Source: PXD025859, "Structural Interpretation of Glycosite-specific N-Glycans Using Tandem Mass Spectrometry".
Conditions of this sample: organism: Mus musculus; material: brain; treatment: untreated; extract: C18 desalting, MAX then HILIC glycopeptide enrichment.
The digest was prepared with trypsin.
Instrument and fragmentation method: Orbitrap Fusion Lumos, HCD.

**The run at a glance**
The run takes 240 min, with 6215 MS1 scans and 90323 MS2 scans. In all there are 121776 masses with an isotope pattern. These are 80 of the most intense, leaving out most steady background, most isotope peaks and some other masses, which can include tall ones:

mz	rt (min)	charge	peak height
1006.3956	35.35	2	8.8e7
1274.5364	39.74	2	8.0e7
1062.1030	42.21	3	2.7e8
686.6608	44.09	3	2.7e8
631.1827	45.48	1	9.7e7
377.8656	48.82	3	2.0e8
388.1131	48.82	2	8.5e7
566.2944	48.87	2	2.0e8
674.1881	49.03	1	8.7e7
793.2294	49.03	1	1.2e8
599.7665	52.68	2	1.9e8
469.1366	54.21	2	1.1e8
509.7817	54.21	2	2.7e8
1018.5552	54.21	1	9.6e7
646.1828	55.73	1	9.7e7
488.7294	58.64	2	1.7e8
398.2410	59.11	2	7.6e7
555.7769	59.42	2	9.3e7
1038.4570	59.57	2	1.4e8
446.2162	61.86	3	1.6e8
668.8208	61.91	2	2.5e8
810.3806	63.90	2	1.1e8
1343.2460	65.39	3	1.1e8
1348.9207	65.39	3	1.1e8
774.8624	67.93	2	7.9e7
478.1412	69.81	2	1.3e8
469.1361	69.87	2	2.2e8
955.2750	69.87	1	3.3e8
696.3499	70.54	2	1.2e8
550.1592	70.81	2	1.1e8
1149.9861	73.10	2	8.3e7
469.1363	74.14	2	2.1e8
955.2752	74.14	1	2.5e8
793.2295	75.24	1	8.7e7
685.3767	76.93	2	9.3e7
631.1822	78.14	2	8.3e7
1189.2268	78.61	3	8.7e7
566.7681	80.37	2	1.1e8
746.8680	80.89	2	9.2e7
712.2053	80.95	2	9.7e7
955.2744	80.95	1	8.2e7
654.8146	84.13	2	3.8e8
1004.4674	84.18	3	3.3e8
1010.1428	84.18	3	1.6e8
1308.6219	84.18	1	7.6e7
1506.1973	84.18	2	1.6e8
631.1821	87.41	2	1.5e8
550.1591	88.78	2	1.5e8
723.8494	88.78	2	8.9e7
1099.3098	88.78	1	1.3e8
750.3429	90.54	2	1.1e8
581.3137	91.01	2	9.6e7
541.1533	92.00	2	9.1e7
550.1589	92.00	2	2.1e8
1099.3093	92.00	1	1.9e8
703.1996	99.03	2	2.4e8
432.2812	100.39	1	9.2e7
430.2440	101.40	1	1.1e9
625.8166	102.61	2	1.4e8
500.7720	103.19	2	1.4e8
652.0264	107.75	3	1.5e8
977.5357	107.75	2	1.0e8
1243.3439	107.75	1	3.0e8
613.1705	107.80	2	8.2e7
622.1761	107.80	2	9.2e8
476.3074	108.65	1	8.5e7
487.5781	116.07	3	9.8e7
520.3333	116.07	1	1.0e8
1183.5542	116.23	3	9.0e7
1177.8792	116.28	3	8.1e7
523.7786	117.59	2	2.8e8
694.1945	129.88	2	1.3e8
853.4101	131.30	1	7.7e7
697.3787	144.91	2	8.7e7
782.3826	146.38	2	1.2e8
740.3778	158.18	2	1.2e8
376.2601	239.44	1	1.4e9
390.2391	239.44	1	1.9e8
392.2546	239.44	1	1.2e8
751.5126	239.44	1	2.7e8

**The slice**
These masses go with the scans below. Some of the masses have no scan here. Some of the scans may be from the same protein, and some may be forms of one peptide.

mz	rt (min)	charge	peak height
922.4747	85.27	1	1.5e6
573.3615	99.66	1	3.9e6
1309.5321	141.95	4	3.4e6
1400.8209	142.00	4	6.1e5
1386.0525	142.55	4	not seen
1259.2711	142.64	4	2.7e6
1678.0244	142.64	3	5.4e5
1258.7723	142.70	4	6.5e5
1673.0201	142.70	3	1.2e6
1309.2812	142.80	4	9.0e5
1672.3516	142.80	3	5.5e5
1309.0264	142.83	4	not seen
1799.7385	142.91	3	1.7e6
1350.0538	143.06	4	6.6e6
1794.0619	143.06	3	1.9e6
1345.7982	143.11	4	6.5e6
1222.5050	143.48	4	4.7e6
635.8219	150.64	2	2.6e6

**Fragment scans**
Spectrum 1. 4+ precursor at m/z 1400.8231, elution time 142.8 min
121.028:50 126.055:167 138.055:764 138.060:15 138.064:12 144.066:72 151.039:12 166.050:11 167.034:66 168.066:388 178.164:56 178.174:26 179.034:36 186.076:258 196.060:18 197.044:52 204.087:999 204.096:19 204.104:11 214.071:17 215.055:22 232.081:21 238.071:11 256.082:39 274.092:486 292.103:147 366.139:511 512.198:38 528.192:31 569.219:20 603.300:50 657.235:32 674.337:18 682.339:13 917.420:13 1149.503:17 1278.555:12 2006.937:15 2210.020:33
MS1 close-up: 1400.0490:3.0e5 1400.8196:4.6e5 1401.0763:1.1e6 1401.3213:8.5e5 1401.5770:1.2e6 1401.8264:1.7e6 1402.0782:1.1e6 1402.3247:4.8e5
Ions assigned:
mz,ion
138.06,HexNAc fragment oxonium
144.07,HexNAc fragment oxonium
168.07,HexNAc-2H2O oxonium
186.08,HexNAc-H2O oxonium
204.09,HexNAc oxonium
274.09,NeuAc-H2O oxonium
292.10,NeuAc oxonium
366.14,HexHexNAc oxonium
512.20,HexHexNAcFuc oxonium
528.19,Hex2HexNAc oxonium
603.30,y5
657.24,HexHexNAcNeuAc oxonium
674.34,y6
917.42,y8
1149.50,y10
1278.56,y11
2006.94,Y0
2210.02,Y1
Rank 1: AVISMLNETMNEAPEETK, glycosylated (about 3592 Da of glycan, composition uncertain), taking the precursor as the M+1 isotope peak (high)

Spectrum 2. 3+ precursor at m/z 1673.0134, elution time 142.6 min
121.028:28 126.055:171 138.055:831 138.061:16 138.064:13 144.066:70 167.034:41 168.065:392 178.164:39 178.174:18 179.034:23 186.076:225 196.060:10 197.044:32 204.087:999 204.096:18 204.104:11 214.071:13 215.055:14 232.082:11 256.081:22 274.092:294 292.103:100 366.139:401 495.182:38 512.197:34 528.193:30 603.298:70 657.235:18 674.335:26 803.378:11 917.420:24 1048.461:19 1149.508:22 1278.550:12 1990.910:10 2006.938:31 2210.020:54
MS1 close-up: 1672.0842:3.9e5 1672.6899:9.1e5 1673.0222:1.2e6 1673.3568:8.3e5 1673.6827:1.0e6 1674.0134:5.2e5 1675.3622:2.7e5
Ions assigned:
mz,ion
138.06,HexNAc fragment oxonium
144.07,HexNAc fragment oxonium
168.07,HexNAc-2H2O oxonium
186.08,HexNAc-H2O oxonium
204.09,HexNAc oxonium
366.14,HexHexNAc oxonium
512.20,HexHexNAcFuc oxonium
528.19,Hex2HexNAc oxonium
603.30,y5
674.34,y6
803.38,y7
917.42,y8
1048.46,y9
1149.51,y10
1278.55,y11
2006.94,Y0
2210.02,Y1
Rank 1: AVISMLNETMNEAPEETK with an N-glycan of about 3010 Da, composition not settled (high)

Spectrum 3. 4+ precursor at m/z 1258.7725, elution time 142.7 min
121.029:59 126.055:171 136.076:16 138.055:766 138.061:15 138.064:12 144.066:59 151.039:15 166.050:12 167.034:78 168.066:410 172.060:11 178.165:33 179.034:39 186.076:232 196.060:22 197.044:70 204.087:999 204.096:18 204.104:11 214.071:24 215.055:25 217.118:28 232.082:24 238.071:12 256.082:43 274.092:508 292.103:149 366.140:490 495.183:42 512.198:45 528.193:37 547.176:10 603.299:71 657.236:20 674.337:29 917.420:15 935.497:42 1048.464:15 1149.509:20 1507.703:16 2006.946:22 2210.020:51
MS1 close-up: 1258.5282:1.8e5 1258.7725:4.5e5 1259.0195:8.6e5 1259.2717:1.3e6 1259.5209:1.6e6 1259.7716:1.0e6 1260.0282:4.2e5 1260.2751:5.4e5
Ions assigned:
mz,ion
138.06,HexNAc fragment oxonium
144.07,HexNAc fragment oxonium
168.07,HexNAc-2H2O oxonium
186.08,HexNAc-H2O oxonium
204.09,HexNAc oxonium
274.09,NeuAc-H2O oxonium
292.10,NeuAc oxonium
366.14,HexHexNAc oxonium
512.20,HexHexNAcFuc oxonium
528.19,Hex2HexNAc oxonium
603.30,y5
657.24,HexHexNAcNeuAc oxonium
674.34,y6
917.42,y8
1048.46,y9
1149.51,y10
2006.95,Y0
2210.02,Y1
Rank 1: AVISMLNETMNEAPEETK plus an N-glycan near 3024 Da; its composition is open, taking the precursor as the M+1 isotope peak (high)

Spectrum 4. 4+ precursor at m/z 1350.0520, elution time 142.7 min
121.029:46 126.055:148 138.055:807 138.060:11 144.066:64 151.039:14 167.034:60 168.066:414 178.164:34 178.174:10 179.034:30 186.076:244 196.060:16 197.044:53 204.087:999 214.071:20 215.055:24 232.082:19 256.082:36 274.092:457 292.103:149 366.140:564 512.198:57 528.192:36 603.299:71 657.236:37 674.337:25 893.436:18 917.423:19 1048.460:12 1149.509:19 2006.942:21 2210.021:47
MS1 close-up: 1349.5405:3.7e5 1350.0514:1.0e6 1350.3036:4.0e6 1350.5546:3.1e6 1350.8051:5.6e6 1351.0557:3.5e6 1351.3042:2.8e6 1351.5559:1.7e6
Ions assigned:
mz,ion
138.06,HexNAc fragment oxonium
144.07,HexNAc fragment oxonium
168.07,HexNAc-2H2O oxonium
186.08,HexNAc-H2O oxonium
204.09,HexNAc oxonium
274.09,NeuAc-H2O oxonium
292.10,NeuAc oxonium
366.14,HexHexNAc oxonium
512.20,HexHexNAcFuc oxonium
528.19,Hex2HexNAc oxonium
603.30,y5
657.24,HexHexNAcNeuAc oxonium
674.34,y6
917.42,y8
1048.46,y9
1149.51,y10
2006.94,Y0
2210.02,Y1
Rank 1: AVISMLNETMNEAPEETK plus an N-glycan near 3389 Da; its composition is open, taking the precursor as the M+1 isotope peak (high)

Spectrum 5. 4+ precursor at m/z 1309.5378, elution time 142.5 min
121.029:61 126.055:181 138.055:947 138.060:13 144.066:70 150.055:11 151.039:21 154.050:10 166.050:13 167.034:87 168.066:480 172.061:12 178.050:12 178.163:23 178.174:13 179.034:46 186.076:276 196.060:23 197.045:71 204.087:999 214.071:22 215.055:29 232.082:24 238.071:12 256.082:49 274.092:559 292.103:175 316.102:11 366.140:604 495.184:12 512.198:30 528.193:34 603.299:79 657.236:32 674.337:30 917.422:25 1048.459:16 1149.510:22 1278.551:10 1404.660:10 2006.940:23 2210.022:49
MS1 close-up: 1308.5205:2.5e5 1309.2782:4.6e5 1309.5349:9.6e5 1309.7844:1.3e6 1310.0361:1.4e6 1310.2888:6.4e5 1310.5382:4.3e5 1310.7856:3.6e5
Ions assigned:
mz,ion
138.06,HexNAc fragment oxonium
144.07,HexNAc fragment oxonium
168.07,HexNAc-2H2O oxonium
186.08,HexNAc-H2O oxonium
204.09,HexNAc oxonium
274.09,NeuAc-H2O oxonium
292.10,NeuAc oxonium
366.14,HexHexNAc oxonium
512.20,HexHexNAcFuc oxonium
528.19,Hex2HexNAc oxonium
603.30,y5
657.24,HexHexNAcNeuAc oxonium
674.34,y6
917.42,y8
1048.46,y9
1149.51,y10
1278.55,y11
1404.66,b13
2006.94,Y0
2210.02,Y1
Rank 1: AVISMLNETMNEAPEETK, glycosylated (about 3227 Da of glycan, composition uncertain), taking the precursor as the M+1 isotope peak (high)

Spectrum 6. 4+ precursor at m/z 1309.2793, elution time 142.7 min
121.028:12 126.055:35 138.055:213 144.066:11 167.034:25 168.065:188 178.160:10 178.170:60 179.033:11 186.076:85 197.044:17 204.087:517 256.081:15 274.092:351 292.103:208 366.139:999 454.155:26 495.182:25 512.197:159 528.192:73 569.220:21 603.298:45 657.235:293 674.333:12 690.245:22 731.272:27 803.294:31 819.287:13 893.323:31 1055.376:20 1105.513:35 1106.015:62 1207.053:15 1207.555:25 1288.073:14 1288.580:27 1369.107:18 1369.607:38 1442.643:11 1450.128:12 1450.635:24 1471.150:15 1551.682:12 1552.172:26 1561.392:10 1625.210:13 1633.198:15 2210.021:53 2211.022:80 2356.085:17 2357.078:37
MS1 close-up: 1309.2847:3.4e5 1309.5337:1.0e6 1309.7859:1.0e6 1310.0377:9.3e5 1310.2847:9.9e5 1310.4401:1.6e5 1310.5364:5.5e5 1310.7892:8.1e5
Ions assigned: no assignments
Rank 1: unassigned

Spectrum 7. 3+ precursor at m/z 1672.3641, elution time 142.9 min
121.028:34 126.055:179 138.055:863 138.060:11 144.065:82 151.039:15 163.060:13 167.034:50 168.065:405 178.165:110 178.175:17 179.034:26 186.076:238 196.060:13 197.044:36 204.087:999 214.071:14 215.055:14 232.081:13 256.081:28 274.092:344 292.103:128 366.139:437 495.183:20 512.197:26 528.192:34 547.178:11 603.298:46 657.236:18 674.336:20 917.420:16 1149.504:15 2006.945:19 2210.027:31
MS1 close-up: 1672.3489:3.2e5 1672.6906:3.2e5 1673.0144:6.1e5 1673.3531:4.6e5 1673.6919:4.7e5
Ions assigned:
mz,ion
138.06,HexNAc fragment oxonium
144.07,HexNAc fragment oxonium
168.07,HexNAc-2H2O oxonium
186.08,HexNAc-H2O oxonium
204.09,HexNAc oxonium
274.09,NeuAc-H2O oxonium
292.10,NeuAc oxonium
366.14,HexHexNAc oxonium
512.20,HexHexNAcFuc oxonium
528.19,Hex2HexNAc oxonium
603.30,y5
657.24,HexHexNAcNeuAc oxonium
674.34,y6
917.42,y8
1149.50,y10
2006.95,Y0
2210.03,Y1
Rank 1: AVISMLNETMNEAPEETK plus an N-glycan near 3008 Da; its composition is open (high)

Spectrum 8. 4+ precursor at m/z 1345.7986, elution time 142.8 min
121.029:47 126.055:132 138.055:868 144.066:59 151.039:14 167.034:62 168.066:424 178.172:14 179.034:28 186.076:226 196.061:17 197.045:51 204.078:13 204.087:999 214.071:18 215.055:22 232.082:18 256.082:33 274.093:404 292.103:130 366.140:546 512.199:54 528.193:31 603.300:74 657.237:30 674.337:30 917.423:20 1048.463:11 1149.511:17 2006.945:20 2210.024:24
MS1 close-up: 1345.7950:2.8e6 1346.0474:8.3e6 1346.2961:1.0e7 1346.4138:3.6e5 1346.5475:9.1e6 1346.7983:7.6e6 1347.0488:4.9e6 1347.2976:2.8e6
Ions assigned:
mz,ion
138.06,HexNAc fragment oxonium
144.07,HexNAc fragment oxonium
168.07,HexNAc-2H2O oxonium
186.08,HexNAc-H2O oxonium
204.09,HexNAc oxonium
274.09,NeuAc-H2O oxonium
292.10,NeuAc oxonium
366.14,HexHexNAc oxonium
512.20,HexHexNAcFuc oxonium
528.19,Hex2HexNAc oxonium
603.30,y5
657.24,HexHexNAcNeuAc oxonium
674.34,y6
917.42,y8
1048.46,y9
1149.51,y10
2006.95,Y0
2210.02,Y1
Rank 1: AVISMLNETMNEAPEETK, glycosylated (about 3373 Da of glycan, composition uncertain) (high)

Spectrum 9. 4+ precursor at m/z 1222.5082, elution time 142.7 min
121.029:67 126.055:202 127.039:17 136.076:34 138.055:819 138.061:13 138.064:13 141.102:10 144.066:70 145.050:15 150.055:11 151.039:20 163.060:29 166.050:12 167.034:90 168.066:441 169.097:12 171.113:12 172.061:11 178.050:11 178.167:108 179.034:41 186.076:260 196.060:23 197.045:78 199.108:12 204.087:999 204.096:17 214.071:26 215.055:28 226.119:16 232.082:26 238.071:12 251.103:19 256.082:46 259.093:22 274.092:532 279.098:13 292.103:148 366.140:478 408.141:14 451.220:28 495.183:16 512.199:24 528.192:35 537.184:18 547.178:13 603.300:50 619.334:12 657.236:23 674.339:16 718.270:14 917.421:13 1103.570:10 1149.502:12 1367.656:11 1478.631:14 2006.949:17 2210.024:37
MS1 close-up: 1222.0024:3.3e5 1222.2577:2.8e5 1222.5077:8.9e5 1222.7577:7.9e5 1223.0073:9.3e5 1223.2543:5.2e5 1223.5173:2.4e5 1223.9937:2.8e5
Ions assigned:
mz,ion
138.06,HexNAc fragment oxonium
141.10,int. AP-CO
144.07,HexNAc fragment oxonium
168.07,HexNAc-2H2O oxonium
169.10,int. AP
171.11,b2
186.08,HexNAc-H2O oxonium
204.09,HexNAc oxonium
259.09,int. EE
366.14,HexHexNAc oxonium
528.19,Hex2HexNAc oxonium
603.30,y5
674.34,y6
917.42,y8
1149.50,y10
2006.95,Y0
2210.02,Y1
Rank 1: AVISMLNETMNEAPEETK with an N-glycan of about 2880 Da, composition not settled (high)

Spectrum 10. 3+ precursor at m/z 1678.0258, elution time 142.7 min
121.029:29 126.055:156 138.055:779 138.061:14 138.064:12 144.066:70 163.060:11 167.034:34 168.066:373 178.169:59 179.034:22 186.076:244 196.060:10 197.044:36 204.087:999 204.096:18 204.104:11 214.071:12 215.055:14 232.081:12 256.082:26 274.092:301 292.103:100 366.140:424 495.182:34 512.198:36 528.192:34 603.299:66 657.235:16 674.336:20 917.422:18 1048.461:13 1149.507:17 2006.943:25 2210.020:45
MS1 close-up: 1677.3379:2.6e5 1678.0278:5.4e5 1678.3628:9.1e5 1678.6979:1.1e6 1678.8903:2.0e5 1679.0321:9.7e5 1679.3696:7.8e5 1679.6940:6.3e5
Ions assigned:
mz,ion
138.06,HexNAc fragment oxonium
144.07,HexNAc fragment oxonium
168.07,HexNAc-2H2O oxonium
186.08,HexNAc-H2O oxonium
204.09,HexNAc oxonium
274.09,NeuAc-H2O oxonium
292.10,NeuAc oxonium
366.14,HexHexNAc oxonium
512.20,HexHexNAcFuc oxonium
528.19,Hex2HexNAc oxonium
603.30,y5
657.24,HexHexNAcNeuAc oxonium
674.34,y6
917.42,y8
1048.46,y9
1149.51,y10
2006.94,Y0
2210.02,Y1
Rank 1: AVISMLNETMNEAPEETK carrying about 3024 Da of N-glycan of unsettled composition, taking the precursor as the M+1 isotope peak (high)

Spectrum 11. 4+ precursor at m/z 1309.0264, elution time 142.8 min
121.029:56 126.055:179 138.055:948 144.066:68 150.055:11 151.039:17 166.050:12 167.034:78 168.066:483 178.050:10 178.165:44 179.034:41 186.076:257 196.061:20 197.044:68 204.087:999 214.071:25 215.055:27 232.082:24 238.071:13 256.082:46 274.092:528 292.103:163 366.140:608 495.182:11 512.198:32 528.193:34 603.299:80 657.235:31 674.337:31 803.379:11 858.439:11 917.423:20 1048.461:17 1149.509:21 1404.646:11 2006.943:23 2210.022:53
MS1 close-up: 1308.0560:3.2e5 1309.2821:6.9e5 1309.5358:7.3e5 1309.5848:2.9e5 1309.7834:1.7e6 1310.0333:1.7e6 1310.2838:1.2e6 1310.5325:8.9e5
Ions assigned:
mz,ion
138.06,HexNAc fragment oxonium
144.07,HexNAc fragment oxonium
168.07,HexNAc-2H2O oxonium
186.08,HexNAc-H2O oxonium
204.09,HexNAc oxonium
274.09,NeuAc-H2O oxonium
292.10,NeuAc oxonium
366.14,HexHexNAc oxonium
528.19,Hex2HexNAc oxonium
603.30,y5
657.24,HexHexNAcNeuAc oxonium
674.34,y6
803.38,y7
858.44,b8
917.42,y8
1048.46,y9
1149.51,y10
1404.65,b13
2006.94,Y0
2210.02,Y1
Rank 1: AVISMLNETMNEAPEETK plus an N-glycan near 3226 Da; its composition is open (high)

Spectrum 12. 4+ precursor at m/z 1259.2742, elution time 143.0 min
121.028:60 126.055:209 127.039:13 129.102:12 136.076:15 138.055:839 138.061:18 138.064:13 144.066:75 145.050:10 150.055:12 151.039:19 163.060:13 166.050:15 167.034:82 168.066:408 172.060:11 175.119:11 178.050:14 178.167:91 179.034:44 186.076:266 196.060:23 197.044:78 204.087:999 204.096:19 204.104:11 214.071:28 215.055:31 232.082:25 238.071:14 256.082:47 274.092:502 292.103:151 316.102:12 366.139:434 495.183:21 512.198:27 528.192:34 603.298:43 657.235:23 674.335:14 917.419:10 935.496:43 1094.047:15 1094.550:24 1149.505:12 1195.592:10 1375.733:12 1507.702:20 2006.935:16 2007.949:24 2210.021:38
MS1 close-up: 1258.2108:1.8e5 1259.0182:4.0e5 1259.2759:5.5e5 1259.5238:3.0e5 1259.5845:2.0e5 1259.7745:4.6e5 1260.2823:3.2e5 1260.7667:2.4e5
Ions assigned:
mz,ion
129.10,y1-H2O
138.06,HexNAc fragment oxonium
144.07,HexNAc fragment oxonium
168.07,HexNAc-2H2O oxonium
186.08,HexNAc-H2O oxonium
204.09,HexNAc oxonium
366.14,HexHexNAc oxonium
512.20,HexHexNAcFuc oxonium
528.19,Hex2HexNAc oxonium
603.30,y5
674.34,y6
917.42,y8
1149.51,y10
2006.94,Y0
2007.95,Y0 iso1
2210.02,Y1
Rank 1: AVISMLNETMNEAPEETK carrying about 3026 Da of N-glycan of unsettled composition, taking the precursor as the M+1 isotope peak (high)

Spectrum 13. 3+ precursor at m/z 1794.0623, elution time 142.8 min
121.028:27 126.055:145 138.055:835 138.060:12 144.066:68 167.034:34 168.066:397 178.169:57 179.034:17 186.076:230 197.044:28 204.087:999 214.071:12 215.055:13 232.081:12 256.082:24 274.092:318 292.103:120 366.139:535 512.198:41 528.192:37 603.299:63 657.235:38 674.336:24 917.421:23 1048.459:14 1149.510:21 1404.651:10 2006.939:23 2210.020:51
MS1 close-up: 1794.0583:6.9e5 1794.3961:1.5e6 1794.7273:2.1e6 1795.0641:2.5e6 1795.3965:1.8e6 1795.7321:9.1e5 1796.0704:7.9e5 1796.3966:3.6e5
Ions assigned:
mz,ion
138.06,HexNAc fragment oxonium
144.07,HexNAc fragment oxonium
168.07,HexNAc-2H2O oxonium
186.08,HexNAc-H2O oxonium
204.09,HexNAc oxonium
274.09,NeuAc-H2O oxonium
292.10,NeuAc oxonium
366.14,HexHexNAc oxonium
512.20,HexHexNAcFuc oxonium
528.19,Hex2HexNAc oxonium
603.30,y5
657.24,HexHexNAcNeuAc oxonium
674.34,y6
917.42,y8
1048.46,y9
1149.51,y10
1404.65,b13
2006.94,Y0
2210.02,Y1
Rank 1: AVISMLNETMNEAPEETK carrying about 3373 Da of N-glycan of unsettled composition (high)

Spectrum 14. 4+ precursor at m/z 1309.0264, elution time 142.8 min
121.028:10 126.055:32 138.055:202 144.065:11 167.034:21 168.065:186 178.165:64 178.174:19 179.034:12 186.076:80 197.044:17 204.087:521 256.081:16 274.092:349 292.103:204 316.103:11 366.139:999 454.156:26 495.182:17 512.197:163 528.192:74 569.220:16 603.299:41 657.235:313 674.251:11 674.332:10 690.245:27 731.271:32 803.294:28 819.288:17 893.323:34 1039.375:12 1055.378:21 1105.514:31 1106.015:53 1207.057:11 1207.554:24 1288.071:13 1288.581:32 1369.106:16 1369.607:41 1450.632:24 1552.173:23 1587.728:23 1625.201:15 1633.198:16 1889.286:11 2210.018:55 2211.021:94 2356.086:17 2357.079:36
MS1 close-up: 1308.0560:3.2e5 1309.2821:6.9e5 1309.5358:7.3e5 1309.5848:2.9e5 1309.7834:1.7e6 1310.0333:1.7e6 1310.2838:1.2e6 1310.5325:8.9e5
Ions assigned: no assignments
Rank 1: no confident match

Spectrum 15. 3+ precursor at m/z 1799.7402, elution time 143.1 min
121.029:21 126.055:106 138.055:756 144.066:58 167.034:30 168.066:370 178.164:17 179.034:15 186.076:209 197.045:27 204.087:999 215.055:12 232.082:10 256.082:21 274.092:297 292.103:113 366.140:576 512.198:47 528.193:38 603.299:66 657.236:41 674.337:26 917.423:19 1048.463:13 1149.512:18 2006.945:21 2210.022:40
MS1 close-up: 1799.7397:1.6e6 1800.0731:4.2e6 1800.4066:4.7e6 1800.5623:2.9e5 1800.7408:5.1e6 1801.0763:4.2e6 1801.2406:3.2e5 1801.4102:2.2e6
Ions assigned:
mz,ion
138.06,HexNAc fragment oxonium
144.07,HexNAc fragment oxonium
168.07,HexNAc-2H2O oxonium
186.08,HexNAc-H2O oxonium
204.09,HexNAc oxonium
274.09,NeuAc-H2O oxonium
292.10,NeuAc oxonium
366.14,HexHexNAc oxonium
512.20,HexHexNAcFuc oxonium
528.19,Hex2HexNAc oxonium
603.30,y5
657.24,HexHexNAcNeuAc oxonium
674.34,y6
917.42,y8
1048.46,y9
1149.51,y10
2006.95,Y0
2210.02,Y1
Rank 1: AVISMLNETMNEAPEETK carrying about 3389 Da of N-glycan of unsettled composition, taking the precursor as the M+1 isotope peak (high)

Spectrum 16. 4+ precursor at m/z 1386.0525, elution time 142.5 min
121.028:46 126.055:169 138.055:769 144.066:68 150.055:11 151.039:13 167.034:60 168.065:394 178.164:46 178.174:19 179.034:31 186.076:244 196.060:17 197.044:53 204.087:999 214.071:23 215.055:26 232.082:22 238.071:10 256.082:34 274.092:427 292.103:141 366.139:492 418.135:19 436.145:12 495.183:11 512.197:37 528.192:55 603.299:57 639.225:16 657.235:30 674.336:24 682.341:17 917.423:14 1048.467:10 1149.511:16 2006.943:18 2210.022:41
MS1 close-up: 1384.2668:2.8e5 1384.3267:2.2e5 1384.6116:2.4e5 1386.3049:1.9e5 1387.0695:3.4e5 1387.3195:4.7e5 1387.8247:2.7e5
Ions assigned:
mz,ion
138.06,HexNAc fragment oxonium
144.07,HexNAc fragment oxonium
168.07,HexNAc-2H2O oxonium
186.08,HexNAc-H2O oxonium
204.09,HexNAc oxonium
274.09,NeuAc-H2O oxonium
292.10,NeuAc oxonium
366.14,HexHexNAc oxonium
512.20,HexHexNAcFuc oxonium
528.19,Hex2HexNAc oxonium
603.30,y5
657.24,HexHexNAcNeuAc oxonium
674.34,y6
917.42,y8
1048.47,y9
1149.51,y10
2006.94,Y0
2210.02,Y1
Rank 1: AVISMLN[Glycan:HexNAc6Hex8Fuc1NeuAc3]ETMNEAPEETK (high)

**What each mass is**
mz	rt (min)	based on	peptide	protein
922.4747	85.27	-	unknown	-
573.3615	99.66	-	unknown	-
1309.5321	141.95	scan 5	AVISMLNETMNEAPEETK with an N-glycan of about 3227 Da, composition not settled, taking the precursor as the M+1 isotope peak	Slc1a2
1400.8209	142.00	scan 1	AVISMLNETMNEAPEETK with an N-glycan of about 3592 Da, composition not settled, taking the precursor as the M+1 isotope peak	Slc1a2
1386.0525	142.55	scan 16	AVISMLN[Glycan:HexNAc6Hex8Fuc1NeuAc3]ETMNEAPEETK	Slc1a2
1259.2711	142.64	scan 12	AVISMLNETMNEAPEETK carrying about 3026 Da of N-glycan of unsettled composition, taking the precursor as the M+1 isotope peak	Slc1a2
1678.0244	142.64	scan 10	AVISMLNETMNEAPEETK, glycosylated (about 3024 Da of glycan, composition uncertain), taking the precursor as the M+1 isotope peak	Slc1a2
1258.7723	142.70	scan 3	AVISMLNETMNEAPEETK carrying about 3024 Da of N-glycan of unsettled composition, taking the precursor as the M+1 isotope peak	Slc1a2
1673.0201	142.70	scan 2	AVISMLNETMNEAPEETK plus an N-glycan near 3010 Da; its composition is open	Slc1a2
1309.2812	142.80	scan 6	unknown	-
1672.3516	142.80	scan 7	AVISMLNETMNEAPEETK with an N-glycan of about 3008 Da, composition not settled	Slc1a2
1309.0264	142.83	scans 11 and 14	AVISMLNETMNEAPEETK with an N-glycan of about 3226 Da, composition not settled	Slc1a2
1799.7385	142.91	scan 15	AVISMLNETMNEAPEETK, glycosylated (about 3389 Da of glycan, composition uncertain), taking the precursor as the M+1 isotope peak	Slc1a2
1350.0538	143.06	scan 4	AVISMLNETMNEAPEETK with an N-glycan of about 3389 Da, composition not settled, taking the precursor as the M+1 isotope peak	Slc1a2
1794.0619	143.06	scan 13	AVISMLNETMNEAPEETK plus an N-glycan near 3373 Da; its composition is open	Slc1a2
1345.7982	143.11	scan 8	AVISMLNETMNEAPEETK carrying about 3373 Da of N-glycan of unsettled composition	Slc1a2
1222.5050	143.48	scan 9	AVISMLNETMNEAPEETK with an N-glycan of about 2880 Da, composition not settled	Slc1a2
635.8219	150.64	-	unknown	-